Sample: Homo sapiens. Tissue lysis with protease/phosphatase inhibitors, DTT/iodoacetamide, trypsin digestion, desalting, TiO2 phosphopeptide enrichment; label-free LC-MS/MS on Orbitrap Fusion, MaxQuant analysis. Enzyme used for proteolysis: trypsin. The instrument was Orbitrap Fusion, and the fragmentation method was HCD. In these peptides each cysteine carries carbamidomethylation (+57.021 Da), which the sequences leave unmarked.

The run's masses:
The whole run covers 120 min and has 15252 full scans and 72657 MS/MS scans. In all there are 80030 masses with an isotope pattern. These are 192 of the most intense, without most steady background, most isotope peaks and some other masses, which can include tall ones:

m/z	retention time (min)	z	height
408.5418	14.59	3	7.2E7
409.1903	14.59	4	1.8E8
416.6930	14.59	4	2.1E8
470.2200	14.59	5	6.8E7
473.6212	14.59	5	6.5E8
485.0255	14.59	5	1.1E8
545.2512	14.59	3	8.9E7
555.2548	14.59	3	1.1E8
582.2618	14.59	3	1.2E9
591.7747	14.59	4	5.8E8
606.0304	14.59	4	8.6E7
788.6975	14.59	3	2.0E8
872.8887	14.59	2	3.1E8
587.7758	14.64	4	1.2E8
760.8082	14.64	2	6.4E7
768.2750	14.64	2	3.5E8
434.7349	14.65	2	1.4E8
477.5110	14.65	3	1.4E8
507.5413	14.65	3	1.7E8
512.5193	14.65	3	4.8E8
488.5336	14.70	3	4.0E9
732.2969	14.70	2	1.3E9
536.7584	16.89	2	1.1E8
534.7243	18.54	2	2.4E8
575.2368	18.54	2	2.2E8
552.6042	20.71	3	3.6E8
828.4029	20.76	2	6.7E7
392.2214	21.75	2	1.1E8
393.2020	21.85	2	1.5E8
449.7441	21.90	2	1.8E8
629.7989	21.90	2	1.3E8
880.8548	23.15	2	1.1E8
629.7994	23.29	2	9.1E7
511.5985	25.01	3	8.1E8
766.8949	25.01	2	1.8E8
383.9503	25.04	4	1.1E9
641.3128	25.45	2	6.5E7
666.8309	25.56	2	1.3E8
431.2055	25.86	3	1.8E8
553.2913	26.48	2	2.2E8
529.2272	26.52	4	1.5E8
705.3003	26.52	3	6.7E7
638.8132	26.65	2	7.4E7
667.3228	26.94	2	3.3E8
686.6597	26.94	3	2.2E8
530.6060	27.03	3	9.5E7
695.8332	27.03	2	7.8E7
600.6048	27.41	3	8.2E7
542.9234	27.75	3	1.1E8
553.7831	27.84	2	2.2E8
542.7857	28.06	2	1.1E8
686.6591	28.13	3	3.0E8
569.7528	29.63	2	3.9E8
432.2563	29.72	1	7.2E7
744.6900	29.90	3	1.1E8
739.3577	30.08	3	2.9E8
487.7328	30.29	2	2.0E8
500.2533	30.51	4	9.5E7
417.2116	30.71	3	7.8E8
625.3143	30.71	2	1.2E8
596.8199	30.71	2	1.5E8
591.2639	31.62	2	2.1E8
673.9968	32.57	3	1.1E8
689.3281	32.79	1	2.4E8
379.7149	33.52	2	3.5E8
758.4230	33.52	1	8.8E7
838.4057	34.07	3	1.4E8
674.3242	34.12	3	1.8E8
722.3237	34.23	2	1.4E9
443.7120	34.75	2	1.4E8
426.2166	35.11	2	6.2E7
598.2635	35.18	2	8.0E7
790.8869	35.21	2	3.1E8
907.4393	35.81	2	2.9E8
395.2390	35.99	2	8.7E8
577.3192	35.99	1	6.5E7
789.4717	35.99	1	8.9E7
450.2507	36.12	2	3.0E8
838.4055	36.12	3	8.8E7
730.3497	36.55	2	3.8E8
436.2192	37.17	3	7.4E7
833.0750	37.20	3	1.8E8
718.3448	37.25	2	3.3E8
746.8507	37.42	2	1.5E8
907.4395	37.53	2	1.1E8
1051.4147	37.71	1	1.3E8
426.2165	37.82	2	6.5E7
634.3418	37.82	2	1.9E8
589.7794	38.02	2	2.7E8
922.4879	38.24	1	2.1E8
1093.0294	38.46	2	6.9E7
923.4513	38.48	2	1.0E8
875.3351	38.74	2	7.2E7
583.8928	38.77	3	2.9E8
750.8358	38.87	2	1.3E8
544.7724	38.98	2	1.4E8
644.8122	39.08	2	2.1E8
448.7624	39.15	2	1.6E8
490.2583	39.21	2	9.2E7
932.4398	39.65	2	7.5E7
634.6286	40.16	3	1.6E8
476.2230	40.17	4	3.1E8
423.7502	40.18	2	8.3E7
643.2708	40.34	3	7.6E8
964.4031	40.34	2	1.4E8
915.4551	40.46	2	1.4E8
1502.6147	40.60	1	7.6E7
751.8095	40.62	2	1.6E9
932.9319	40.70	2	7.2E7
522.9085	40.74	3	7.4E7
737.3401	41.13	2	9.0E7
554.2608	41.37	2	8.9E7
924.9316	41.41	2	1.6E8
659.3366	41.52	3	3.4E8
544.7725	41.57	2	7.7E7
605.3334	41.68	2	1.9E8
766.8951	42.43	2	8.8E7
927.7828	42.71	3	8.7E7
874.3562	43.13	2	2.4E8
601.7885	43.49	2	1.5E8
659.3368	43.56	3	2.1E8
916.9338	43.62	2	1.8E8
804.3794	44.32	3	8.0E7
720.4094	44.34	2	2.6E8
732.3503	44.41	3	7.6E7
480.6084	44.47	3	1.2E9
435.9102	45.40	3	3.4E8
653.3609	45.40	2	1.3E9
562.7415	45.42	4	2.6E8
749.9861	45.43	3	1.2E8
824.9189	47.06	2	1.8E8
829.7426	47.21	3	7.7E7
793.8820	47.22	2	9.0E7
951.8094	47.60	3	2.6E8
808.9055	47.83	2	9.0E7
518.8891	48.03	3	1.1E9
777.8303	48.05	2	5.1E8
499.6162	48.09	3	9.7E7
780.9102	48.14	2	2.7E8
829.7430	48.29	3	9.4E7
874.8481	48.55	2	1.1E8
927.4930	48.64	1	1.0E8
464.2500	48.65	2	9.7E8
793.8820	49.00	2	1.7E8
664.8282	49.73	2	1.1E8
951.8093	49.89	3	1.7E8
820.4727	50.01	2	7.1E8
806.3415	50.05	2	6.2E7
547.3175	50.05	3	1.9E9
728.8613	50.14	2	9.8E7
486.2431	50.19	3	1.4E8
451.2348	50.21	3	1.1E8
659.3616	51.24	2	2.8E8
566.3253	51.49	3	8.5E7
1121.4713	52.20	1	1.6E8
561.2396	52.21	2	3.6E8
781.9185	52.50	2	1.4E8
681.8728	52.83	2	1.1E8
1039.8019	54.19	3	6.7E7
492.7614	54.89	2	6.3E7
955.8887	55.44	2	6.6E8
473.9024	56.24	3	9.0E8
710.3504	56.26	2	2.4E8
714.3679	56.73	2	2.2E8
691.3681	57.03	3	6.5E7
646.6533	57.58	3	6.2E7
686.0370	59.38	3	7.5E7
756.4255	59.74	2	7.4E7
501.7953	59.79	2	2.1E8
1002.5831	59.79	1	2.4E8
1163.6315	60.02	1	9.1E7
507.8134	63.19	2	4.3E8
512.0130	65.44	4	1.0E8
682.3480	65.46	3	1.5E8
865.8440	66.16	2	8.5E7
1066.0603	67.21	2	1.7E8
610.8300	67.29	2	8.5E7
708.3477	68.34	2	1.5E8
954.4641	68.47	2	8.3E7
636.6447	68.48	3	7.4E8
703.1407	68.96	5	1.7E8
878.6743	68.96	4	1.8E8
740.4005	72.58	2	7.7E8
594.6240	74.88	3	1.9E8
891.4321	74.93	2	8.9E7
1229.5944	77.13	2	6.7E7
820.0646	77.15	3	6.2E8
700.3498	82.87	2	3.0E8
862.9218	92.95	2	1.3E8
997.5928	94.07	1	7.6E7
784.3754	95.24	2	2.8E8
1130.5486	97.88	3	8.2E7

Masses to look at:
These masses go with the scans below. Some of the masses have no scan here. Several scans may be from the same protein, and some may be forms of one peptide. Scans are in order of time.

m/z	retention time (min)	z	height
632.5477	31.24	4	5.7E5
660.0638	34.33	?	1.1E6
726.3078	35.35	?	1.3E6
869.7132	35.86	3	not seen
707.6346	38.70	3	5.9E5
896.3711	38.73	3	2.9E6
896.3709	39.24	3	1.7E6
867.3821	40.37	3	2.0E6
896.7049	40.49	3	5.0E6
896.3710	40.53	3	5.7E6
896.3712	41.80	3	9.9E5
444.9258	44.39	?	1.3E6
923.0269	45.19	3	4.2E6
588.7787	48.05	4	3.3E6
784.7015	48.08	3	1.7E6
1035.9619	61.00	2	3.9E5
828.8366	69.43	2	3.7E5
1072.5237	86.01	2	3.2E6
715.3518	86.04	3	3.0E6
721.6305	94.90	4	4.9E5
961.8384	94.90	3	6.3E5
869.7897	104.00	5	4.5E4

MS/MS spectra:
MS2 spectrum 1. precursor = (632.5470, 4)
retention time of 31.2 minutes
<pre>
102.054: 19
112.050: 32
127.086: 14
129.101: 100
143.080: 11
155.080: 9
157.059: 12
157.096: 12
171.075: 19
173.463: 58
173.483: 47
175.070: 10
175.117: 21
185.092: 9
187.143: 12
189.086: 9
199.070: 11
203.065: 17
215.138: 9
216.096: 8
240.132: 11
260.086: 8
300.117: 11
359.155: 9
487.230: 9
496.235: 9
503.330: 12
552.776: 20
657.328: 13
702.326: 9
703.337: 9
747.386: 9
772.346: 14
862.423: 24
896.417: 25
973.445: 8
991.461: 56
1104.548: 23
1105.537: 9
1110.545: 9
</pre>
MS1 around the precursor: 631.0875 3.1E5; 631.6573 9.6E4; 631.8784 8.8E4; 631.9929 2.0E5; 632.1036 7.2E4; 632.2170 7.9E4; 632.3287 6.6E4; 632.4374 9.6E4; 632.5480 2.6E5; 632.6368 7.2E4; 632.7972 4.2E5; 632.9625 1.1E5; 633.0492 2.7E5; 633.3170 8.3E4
What each peak is:
991.461	y8
862.423	y7
1104.548	y9
175.117	y1
552.776	y9 2+
102.054	imm. E
203.065	b2
772.346	b8-H2O
503.330	y4
175.070	a2
487.230	y8-H2O 2+
747.386	y6
496.235	y8 2+
702.326	y12-NH3 2+
359.155	b4
260.086	b3
973.445	y8-H2O
Best hit: SDGVKESSESTNTTIEDEDTKVR
Estimated confidence: 90%
Lower-ranked matches: n/a
Source protein: Calcium/calmodulin-dependent protein kinase type II subunit alpha (CAMK2A, Q9UQM7)

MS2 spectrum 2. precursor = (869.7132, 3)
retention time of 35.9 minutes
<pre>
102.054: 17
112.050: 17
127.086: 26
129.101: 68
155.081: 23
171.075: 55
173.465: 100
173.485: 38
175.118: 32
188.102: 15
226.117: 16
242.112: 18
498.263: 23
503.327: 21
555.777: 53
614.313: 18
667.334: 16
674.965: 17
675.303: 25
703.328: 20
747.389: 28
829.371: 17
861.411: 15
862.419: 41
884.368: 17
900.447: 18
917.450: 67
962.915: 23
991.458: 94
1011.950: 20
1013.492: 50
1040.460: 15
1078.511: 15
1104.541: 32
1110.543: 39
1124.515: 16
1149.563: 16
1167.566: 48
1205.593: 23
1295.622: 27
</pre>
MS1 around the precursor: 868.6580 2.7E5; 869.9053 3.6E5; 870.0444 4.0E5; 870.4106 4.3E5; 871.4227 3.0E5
What each peak is:
991.458	y8
862.419	y7
1104.541	y9
175.118	y1
747.389	y6
1205.593	y10
503.327	y4
1011.950	y18-H3PO4 2+
703.328	b7
102.054	imm. E
Best hit: SDGVKESS[Phospho]ESTNTTIEDEDTKVR
Estimated confidence: 25%
Lower-ranked matches: SDGVKESSES[Phospho]TNTTIEDEDTKVR (25%); SDGVKESSEST[Phospho]NTTIEDEDTKVR (10%); SDGVKES[Phospho]SESTNTTIEDEDTKVR (10%)
The doubt is over which residue is modified.
Source protein: Calcium/calmodulin-dependent protein kinase type II subunit alpha (CAMK2A, Q9UQM7), if the peptide is right

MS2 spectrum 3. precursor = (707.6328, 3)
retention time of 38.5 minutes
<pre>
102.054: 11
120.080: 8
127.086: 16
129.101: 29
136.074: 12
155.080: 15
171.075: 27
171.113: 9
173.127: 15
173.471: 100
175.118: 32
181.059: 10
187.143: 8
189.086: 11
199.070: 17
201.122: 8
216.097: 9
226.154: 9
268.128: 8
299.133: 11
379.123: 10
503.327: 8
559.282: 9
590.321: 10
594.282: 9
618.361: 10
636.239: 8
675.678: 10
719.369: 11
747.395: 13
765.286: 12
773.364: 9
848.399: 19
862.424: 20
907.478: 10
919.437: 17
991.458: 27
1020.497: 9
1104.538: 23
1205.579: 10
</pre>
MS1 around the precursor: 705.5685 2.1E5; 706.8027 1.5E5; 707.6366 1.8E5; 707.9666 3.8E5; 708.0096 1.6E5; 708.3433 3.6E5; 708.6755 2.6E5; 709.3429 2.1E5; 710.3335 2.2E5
What each peak is:
175.118	y1
991.458	y8
1104.538	y9
862.424	y7
199.070	b2-H3PO4
747.395	y6
102.054	a1
618.361	y5
1205.579	y10
503.327	y4
Best hit: ES[Phospho]SESTNTTIEDEDTKVR
Estimated confidence: 35%
Lower-ranked matches: ESSES[Phospho]TNTTIEDEDTKVR (30%); ESS[Phospho]ESTNTTIEDEDTKVR (20%); ESSEST[Phospho]NTTIEDEDTKVR (10%)
The doubt is over which residue is modified.
Source protein: Calcium/calmodulin-dependent protein kinase type II subunit alpha (CAMK2A, Q9UQM7)

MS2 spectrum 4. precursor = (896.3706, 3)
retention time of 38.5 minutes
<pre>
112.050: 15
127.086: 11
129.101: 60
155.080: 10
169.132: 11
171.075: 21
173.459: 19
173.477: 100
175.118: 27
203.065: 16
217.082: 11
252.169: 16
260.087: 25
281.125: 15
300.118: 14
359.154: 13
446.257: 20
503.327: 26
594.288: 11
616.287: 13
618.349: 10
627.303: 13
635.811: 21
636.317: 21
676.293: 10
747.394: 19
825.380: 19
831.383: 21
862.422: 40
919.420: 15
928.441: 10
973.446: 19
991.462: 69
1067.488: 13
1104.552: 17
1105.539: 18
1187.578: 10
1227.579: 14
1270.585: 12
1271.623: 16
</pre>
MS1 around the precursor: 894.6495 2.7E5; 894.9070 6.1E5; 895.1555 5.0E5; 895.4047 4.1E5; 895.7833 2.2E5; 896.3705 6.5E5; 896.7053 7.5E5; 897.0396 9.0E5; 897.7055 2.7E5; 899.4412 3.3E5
What each peak is:
991.462	y8
862.422	y7
175.118	y1
503.327	y4
260.087	b3
973.446	y8-H2O
747.394	y6
1104.552	y9
252.169	y4 2+
203.065	b2
359.154	b4
616.287	b6
1187.578	y10-H3PO4
618.349	y5
Best hit: SDGVKESSES[Phospho]TNTT[Phospho]IEDEDTKVR
Estimated confidence: 15%
Lower-ranked matches: SDGVKESS[Phospho]ESTNTT[Phospho]IEDEDTKVR (15%); SDGVKES[Phospho]SESTNTT[Phospho]IEDEDTKVR (10%); SDGVKESSEST[Phospho]NTT[Phospho]IEDEDTKVR (5%)
The doubt is over which residue is modified.
Source protein: Calcium/calmodulin-dependent protein kinase type II subunit alpha (CAMK2A, Q9UQM7), if the peptide is right

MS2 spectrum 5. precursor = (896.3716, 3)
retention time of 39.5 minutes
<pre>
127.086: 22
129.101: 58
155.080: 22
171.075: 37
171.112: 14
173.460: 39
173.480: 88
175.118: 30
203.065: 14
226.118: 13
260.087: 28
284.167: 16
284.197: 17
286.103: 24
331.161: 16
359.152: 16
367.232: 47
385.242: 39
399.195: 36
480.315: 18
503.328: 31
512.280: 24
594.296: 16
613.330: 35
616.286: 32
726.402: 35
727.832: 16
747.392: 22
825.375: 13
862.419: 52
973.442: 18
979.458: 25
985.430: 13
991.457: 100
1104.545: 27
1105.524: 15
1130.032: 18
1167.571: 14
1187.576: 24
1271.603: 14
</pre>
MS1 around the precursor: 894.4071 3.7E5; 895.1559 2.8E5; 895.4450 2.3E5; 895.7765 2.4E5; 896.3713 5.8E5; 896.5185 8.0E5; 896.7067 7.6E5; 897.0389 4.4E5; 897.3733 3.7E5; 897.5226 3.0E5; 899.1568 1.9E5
What each peak is:
991.457	y8
862.419	y7
616.286	b6
503.328	y4
175.118	y1
260.087	b3
1104.545	y9
1187.576	y10-H3PO4
747.392	y6
973.442	y8-H2O
359.152	b4
594.296	y10-H3PO4 2+
331.161	a4
203.065	b2
Best hit: SDGVKESSES[Phospho]TNTT[Phospho]IEDEDTKVR
Estimated confidence: 25%
Lower-ranked matches: SDGVKESS[Phospho]ESTNTT[Phospho]IEDEDTKVR (20%); SDGVKES[Phospho]SESTNTT[Phospho]IEDEDTKVR (15%); SDGVKESSEST[Phospho]NTT[Phospho]IEDEDTKVR (15%)
The doubt is over which residue is modified.
Source protein: Calcium/calmodulin-dependent protein kinase type II subunit alpha (CAMK2A, Q9UQM7), if the peptide is right

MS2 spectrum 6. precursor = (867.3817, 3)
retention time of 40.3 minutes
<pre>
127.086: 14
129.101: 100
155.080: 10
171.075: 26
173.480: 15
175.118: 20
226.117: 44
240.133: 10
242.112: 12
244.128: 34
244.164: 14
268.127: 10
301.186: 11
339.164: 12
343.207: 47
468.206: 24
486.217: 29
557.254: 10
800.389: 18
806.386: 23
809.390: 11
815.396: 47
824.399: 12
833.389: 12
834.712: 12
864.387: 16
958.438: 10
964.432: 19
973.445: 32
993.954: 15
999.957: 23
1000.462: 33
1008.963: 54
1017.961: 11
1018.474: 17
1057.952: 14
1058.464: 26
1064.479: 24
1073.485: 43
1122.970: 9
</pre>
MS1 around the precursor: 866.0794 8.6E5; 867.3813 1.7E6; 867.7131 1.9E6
What each peak is:
1008.963	y21-H3PO4 2+
343.207	y3
815.396	y16-H3PO4 2+
1073.485	y22-H3PO4 2+
244.128	internal DK
973.445	y20-H3PO4 2+
486.217	b4
468.206	b4-H2O
175.118	y1
864.387	y16 2+
1057.952	y21 2+
127.086	internal GP-CO
339.164	b3-H2O
834.712	parent-H3PO4 3+
155.080	internal GP
557.254	b5
Best hit: [Acetyl]-ADKEAGGSDGPRETAPTSAYSS[Phospho]PAR
Estimated confidence: 60%
Lower-ranked matches: [Acetyl]-ADKEAGGSDGPRETAPTSAYS[Phospho]SPAR (15%); [Acetyl]-ADKEAGGSDGPRETAPTS[Phospho]AYSSPAR (10%)
The doubt is over which residue is modified.
Source protein: Heat shock 70 kDa protein 12A (HSPA12A, O43301)

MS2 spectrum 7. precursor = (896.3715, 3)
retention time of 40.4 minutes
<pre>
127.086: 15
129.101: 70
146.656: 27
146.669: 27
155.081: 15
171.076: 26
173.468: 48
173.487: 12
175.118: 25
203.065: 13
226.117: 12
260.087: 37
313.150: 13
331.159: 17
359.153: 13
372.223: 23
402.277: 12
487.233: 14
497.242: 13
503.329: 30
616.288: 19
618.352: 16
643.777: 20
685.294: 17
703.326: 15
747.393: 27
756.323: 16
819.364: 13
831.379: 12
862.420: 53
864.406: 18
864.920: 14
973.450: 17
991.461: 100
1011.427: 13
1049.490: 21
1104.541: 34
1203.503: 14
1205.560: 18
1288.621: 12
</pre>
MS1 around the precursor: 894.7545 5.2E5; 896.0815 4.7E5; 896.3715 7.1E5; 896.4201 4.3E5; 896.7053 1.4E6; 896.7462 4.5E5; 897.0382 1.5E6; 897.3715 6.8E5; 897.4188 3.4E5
What each peak is:
991.461	y8
862.420	y7
260.087	b3
1104.541	y9
503.329	y4
747.393	y6
175.118	y1
616.288	b6
685.294	y11-NH3 2+
973.450	y8-H2O
331.159	a4
618.352	y5
703.326	b7
487.233	y8-H2O 2+
1203.503	b12-H3PO4
359.153	b4
203.065	b2
1288.621	y11-H3PO4
402.277	y3
Best hit: SDGVKESSES[Phospho]TNTT[Phospho]IEDEDTKVR
Estimated confidence: 15%
Lower-ranked matches: SDGVKESS[Phospho]ESTNTT[Phospho]IEDEDTKVR (15%); SDGVKESSES[Phospho]TNT[Phospho]TIEDEDTKVR (10%); SDGVKESS[Phospho]ESTNT[Phospho]TIEDEDTKVR (10%)
The doubt is over which residue is modified.
Source protein: Calcium/calmodulin-dependent protein kinase type II subunit alpha (CAMK2A, Q9UQM7), if the peptide is right

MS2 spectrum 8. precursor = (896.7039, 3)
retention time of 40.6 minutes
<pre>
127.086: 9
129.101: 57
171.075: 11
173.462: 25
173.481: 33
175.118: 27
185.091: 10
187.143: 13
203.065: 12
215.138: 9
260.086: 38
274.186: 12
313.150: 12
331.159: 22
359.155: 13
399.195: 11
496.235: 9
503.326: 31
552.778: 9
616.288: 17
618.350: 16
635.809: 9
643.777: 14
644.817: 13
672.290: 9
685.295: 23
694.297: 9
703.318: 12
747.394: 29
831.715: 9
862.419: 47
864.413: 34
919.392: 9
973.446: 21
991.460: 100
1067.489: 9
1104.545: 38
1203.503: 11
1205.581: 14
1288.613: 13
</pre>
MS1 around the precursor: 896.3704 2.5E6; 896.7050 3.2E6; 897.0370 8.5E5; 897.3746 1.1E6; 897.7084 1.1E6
What each peak is:
991.460	y8
862.419	y7
1104.545	y9
260.086	b3
503.326	y4
747.394	y6
175.118	y1
685.295	y11-NH3 2+
331.159	a4
973.446	y8-H2O
616.288	b6
618.350	y5
1205.581	y10
644.817	y11-H3PO4 2+
359.155	b4
187.143	internal TI-CO
274.186	y2
203.065	b2
703.318	b7
1203.503	b12-H3PO4
496.235	y8 2+
552.778	y9 2+
215.138	internal TI
919.392	b9
Best hit: SDGVKESSES[Phospho]TNT[Phospho]TIEDEDTKVR picked at isotope +1
Estimated confidence: 50%
Lower-ranked matches: SDGVKESSES[Phospho]TNTT[Phospho]IEDEDTKVR picked at isotope +1 (15%); SDGVKESSEST[Phospho]NT[Phospho]TIEDEDTKVR picked at isotope +1 (15%); SDGVKESSES[Phospho]T[Phospho]NTTIEDEDTKVR picked at isotope +1 (5%)
The doubt is over which residue is modified.
Source protein: Calcium/calmodulin-dependent protein kinase type II subunit alpha (CAMK2A, Q9UQM7)

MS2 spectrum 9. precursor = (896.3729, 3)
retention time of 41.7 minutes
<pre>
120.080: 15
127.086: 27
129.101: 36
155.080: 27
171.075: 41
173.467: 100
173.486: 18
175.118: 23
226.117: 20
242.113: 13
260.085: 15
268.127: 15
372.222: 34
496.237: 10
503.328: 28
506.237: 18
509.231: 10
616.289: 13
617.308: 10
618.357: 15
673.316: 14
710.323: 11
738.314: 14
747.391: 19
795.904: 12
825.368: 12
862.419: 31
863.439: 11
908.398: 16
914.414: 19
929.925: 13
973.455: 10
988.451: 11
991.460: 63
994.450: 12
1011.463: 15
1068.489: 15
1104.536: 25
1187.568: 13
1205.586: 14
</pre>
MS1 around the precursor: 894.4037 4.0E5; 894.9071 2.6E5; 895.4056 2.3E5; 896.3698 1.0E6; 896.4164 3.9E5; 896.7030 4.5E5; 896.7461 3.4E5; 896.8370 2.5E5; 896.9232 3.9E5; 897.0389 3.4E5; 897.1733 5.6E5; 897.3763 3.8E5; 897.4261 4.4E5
What each peak is:
991.460	y8
862.419	y7
503.328	y4
1104.536	y9
175.118	y1
747.391	y6
260.085	b3
618.357	y5
1205.586	y10
1187.568	y10-H2O
616.289	b6
973.455	y8-H2O
496.237	y8 2+
Best hit: SDGVKESS[Phospho]ES[Phospho]TNTTIEDEDTKVR
Estimated confidence: 15%
Lower-ranked matches: SDGVKES[Phospho]SES[Phospho]TNTTIEDEDTKVR (15%); SDGVKES[Phospho]S[Phospho]ESTNTTIEDEDTKVR (15%); SDGVKESSES[Phospho]T[Phospho]NTTIEDEDTKVR (10%)
The doubt is over which residue is modified.
Source protein: Calcium/calmodulin-dependent protein kinase type II subunit alpha (CAMK2A, Q9UQM7), if the peptide is right

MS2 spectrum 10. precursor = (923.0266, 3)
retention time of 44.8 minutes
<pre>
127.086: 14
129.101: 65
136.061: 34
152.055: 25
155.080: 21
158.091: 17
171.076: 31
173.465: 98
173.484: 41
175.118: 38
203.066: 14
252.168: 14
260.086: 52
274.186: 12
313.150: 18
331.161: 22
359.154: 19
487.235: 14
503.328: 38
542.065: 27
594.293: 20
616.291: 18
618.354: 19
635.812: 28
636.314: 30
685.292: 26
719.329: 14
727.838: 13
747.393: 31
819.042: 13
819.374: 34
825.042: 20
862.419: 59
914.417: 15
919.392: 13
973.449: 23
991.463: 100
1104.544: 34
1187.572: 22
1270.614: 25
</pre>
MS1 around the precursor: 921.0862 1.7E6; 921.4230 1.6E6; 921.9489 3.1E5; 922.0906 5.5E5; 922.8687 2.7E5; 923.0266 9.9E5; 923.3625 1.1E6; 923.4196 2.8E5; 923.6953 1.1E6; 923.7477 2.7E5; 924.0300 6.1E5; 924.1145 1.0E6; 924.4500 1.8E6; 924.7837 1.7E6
What each peak is:
991.463	y8
862.419	y7
260.086	b3
503.328	y4
175.118	y1
1104.544	y9
747.393	y6
685.292	y11-NH3 2+
973.449	y8-H2O
1187.572	y10-H3PO4
331.161	a4
594.293	y10-H3PO4 2+
359.154	b4
618.354	y5
616.291	b6
158.091	y1-NH3
203.066	b2
487.235	y8-H2O 2+
252.168	y4 2+
919.392	b9
274.186	y2
Best hit: SDGVKESSES[Phospho]T[Phospho]NTT[Phospho]IEDEDTKVR
Estimated confidence: 30%
Lower-ranked matches: SDGVKESSES[Phospho]TNT[Phospho]T[Phospho]IEDEDTKVR (15%); SDGVKESSEST[Phospho]NT[Phospho]T[Phospho]IEDEDTKVR (10%); SDGVKESS[Phospho]ES[Phospho]TNTT[Phospho]IEDEDTKVR (5%)
The doubt is over which residue is modified.
Source protein: Calcium/calmodulin-dependent protein kinase type II subunit alpha (CAMK2A, Q9UQM7), if the peptide is right

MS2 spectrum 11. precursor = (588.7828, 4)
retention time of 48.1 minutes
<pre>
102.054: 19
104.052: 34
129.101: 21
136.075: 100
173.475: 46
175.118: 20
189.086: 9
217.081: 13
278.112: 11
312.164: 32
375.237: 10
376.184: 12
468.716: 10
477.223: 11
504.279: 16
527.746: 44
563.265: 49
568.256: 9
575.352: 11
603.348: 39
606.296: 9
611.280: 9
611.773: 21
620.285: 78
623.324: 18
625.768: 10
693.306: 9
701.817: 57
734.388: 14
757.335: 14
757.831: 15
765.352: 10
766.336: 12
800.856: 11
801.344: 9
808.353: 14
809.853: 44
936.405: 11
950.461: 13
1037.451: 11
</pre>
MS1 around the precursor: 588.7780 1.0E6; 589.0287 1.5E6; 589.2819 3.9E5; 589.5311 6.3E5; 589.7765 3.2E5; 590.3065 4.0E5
What each peak is:
136.075	imm. Y
620.285	y10 2+
701.817	y11 2+
563.265	y9 2+
809.853	y13 2+
527.746	y8 2+
603.348	b5
104.052	imm. M
312.164	y4 2+
611.773	y10-NH3 2+
175.118	y1
102.054	imm. E
623.324	y4
504.279	b4
757.831	y12-NH3 2+
734.388	b6
808.353	y6-NH3
757.335	y12-H2O 2+
217.081	internal SE
950.461	b8
376.184	internal FVE
766.336	y12 2+
278.112	internal YN
800.856	y13-H2O 2+
1037.451	y8-NH3
936.405	y7-NH3
575.352	a5
477.223	y7 2+
375.237	b3
611.280	y10-H2O 2+
801.344	y13-NH3 2+
189.086	internal SE-CO
693.306	y11-NH3 2+
606.296	y4-NH3
Best hit: KFVEVMSEYNATQSDYRER
Estimated confidence: 90%
Lower-ranked matches: n/a
Source protein: Syntaxin-1A (STX1A, Q16623)

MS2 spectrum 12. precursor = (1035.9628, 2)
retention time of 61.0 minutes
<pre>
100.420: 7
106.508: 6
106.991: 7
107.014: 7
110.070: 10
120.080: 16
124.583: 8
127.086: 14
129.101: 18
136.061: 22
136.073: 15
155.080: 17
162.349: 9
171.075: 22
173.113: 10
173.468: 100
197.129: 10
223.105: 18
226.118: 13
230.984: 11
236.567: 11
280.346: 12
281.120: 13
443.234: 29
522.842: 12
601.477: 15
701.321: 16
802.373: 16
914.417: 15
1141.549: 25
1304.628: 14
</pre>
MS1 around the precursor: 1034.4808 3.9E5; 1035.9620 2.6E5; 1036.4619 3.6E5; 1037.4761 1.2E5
What each peak is:
443.234	y4
1141.549	y11
223.105	a2
701.321	y7
802.373	y8
136.073	imm. Y
Best hit: SYLGPGSTS[Phospho]PLETSGNPNGR
Estimated confidence: 40%
Lower-ranked matches: SYLGPGS[Phospho]TSPLETSGNPNGR (10%); S[Phospho]YLGPGSTSPLETSGNPNGR (5%)
The doubt is over which residue is modified.
Source protein: Sodium-dependent neutral amino acid transporter SLC6A17 (SLC6A17, Q9H1V8), if the peptide is right

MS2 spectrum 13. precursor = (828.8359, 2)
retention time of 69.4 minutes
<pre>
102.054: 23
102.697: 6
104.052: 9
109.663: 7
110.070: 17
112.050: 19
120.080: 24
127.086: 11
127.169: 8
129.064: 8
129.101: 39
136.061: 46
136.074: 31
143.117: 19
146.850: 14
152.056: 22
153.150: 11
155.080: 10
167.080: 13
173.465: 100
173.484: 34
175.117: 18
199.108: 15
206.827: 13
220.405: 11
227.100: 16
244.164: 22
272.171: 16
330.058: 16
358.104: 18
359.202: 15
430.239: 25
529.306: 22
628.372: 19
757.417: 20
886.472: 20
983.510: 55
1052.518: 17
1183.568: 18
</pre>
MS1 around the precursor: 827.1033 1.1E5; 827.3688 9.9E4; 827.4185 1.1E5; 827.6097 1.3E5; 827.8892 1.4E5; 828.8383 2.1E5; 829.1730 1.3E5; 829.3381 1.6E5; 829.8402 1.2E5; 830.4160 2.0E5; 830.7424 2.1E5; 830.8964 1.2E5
What each peak is:
983.510	y9
430.239	y4
102.054	a1
529.306	y5
757.417	y7
886.472	y8
628.372	y6
175.117	y1
1183.568	y11-H3PO4
358.104	b3-H2O
1052.518	y10-H3PO4
272.171	y2
359.202	y3
104.052	imm. M
Best hit: EMDMS[Phospho]PEEVVASPR
Estimated confidence: 99%
Lower-ranked matches: n/a
Source protein: E3 ubiquitin-protein ligase TRIM32 (TRIM32, Q13049)

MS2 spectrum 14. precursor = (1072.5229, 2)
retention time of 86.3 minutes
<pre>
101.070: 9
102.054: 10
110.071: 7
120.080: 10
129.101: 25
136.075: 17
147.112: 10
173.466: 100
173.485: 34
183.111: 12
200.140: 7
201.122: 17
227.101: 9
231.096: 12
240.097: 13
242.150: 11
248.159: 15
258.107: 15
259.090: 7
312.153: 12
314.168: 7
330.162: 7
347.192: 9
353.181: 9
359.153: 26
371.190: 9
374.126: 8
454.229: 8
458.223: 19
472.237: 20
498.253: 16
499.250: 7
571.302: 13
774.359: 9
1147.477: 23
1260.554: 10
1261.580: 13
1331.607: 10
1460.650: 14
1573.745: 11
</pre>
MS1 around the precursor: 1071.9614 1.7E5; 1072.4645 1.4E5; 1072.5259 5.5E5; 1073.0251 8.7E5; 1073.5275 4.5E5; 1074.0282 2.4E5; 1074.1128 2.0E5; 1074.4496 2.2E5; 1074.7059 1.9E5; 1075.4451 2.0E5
What each peak is:
359.153	internal TEQ
129.101	y1-H2O
1147.477	y10
472.237	internal TEQL
458.223	b4
136.075	imm. Y
201.122	b2
498.253	y4
248.159	y2
1460.650	y13
571.302	b5
183.111	b2-H2O
312.153	b3-H2O
1573.745	y14
1260.554	y11
102.054	imm. E
1331.607	y12
120.080	imm. F
147.112	y1
101.070	imm. Q
774.359	y6
353.181	internal EQL-H2O
371.190	internal EQL
374.126	internal SNGD
314.168	internal IEA
330.162	b3
Best hit: VTEQLIEAISNGDFESYTK
Estimated confidence: 99%
Lower-ranked matches: n/a
Source protein: Calcium/calmodulin-dependent protein kinase type II subunit alpha (CAMK2A, Q9UQM7)

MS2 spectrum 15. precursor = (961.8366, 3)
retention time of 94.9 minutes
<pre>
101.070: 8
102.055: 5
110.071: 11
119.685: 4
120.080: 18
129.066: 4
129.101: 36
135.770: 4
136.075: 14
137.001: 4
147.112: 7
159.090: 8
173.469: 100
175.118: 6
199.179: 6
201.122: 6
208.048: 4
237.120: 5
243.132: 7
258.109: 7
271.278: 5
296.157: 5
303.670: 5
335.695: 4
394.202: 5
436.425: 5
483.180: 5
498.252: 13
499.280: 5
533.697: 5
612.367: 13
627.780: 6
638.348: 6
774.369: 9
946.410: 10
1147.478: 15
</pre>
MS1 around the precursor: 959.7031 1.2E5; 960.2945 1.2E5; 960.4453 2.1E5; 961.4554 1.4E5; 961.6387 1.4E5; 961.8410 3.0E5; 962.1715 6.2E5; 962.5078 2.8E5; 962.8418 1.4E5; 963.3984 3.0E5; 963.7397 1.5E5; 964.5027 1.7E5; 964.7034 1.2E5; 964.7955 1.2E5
Relative to scan 14, this peptide measures about 739.46 Da heavier. The peaks in common include that scan's y1, y4, y6 and y10.
What each peak is:
129.101	y1-H2O
120.080	b2-H2O 2+
1147.478	y10
136.075	imm. Y
612.367	b5
498.252	y4
946.410	y8
774.369	y6
101.070	imm. Q
147.112	y1
102.055	imm. E
499.280	b4
Best hit: KQEIIKVTEQLIEAISNGDFESYTK
Estimated confidence: 90%
Lower-ranked matches: n/a
Source protein: Calcium/calmodulin-dependent protein kinase type II subunit alpha (CAMK2A, Q9UQM7)

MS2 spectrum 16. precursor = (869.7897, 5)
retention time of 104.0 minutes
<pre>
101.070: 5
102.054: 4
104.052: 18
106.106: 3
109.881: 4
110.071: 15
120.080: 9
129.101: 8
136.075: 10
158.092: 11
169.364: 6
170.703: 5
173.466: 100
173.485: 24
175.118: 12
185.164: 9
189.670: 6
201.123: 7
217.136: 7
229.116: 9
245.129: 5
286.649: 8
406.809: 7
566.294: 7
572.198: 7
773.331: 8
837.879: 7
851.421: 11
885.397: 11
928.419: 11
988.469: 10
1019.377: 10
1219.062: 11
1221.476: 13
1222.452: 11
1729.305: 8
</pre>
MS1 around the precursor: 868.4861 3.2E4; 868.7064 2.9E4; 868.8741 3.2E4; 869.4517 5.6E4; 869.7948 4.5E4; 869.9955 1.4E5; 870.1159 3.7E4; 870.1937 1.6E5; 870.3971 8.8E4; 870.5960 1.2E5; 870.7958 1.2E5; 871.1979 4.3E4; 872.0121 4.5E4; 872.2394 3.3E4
What each peak is:
104.052	imm. M
110.071	imm. H
1221.476	b10
175.118	y1
851.421	y7
1219.062	y20 2+
158.092	y1-NH3
988.469	y8
1019.377	b8
136.075	imm. Y
120.080	imm. F
773.331	b6
566.294	y4
101.070	imm. Q
102.054	a1
Best hit: ELHDMFMDMAMLVESQGEMIDRIEYNVEHAVDYVER
Estimated confidence: 60%
Lower-ranked matches: n/a
Source protein: Syntaxin-1A (STX1A, Q16623), if the peptide is right

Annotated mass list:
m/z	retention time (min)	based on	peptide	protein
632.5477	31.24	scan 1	SDGVKESSESTNTTIEDEDTKVR	CAMK2A
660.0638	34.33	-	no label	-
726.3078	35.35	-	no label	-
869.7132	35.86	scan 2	SDGVKESS[Phospho]ESTNTTIEDEDTKVR (only a guess)	CAMK2A, if the peptide is right
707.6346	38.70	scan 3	ES[Phospho]SESTNTTIEDEDTKVR (site uncertain)	CAMK2A
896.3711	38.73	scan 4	SDGVKESSES[Phospho]TNTT[Phospho]IEDEDTKVR (only a guess)	CAMK2A, if the peptide is right
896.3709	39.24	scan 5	SDGVKESSES[Phospho]TNTT[Phospho]IEDEDTKVR (only a guess)	CAMK2A, if the peptide is right
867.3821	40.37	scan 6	[Acetyl]-ADKEAGGSDGPRETAPTSAYSS[Phospho]PAR (site uncertain)	HSPA12A
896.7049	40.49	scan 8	SDGVKESSES[Phospho]TNT[Phospho]TIEDEDTKVR picked at isotope +1 (site uncertain)	CAMK2A
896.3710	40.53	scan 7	SDGVKESSES[Phospho]TNTT[Phospho]IEDEDTKVR (only a guess)	CAMK2A, if the peptide is right
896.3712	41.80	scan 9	SDGVKESS[Phospho]ES[Phospho]TNTTIEDEDTKVR (only a guess)	CAMK2A, if the peptide is right
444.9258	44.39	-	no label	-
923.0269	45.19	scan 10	SDGVKESSES[Phospho]T[Phospho]NTT[Phospho]IEDEDTKVR (only a guess)	CAMK2A, if the peptide is right
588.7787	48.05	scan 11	KFVEVMSEYNATQSDYRER	STX1A
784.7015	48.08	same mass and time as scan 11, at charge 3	KFVEVMSEYNATQSDYRER	STX1A
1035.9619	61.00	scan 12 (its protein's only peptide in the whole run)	SYLGPGSTS[Phospho]PLETSGNPNGR (only a guess)	SLC6A17, if the peptide is right (rests on one peptide)
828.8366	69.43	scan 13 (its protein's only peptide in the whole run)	EMDMS[Phospho]PEEVVASPR	TRIM32 (rests on one peptide)
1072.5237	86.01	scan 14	VTEQLIEAISNGDFESYTK	CAMK2A
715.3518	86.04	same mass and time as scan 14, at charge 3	VTEQLIEAISNGDFESYTK	CAMK2A
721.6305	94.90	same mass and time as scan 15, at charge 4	KQEIIKVTEQLIEAISNGDFESYTK	CAMK2A
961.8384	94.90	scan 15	KQEIIKVTEQLIEAISNGDFESYTK	CAMK2A
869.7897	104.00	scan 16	ELHDMFMDMAMLVESQGEMIDRIEYNVEHAVDYVER (uncertain)	STX1A, if the peptide is right

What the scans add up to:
- Scans 1, 3, 8, 14 and 15: 4 peptides of Calcium/calmodulin-dependent protein kinase type II subunit alpha (CAMK2A, Q9UQM7). These scans cover residues 324-371 of its 478 residues. Scans 2, 4, 5, 7, 9 and 10 may belong here too.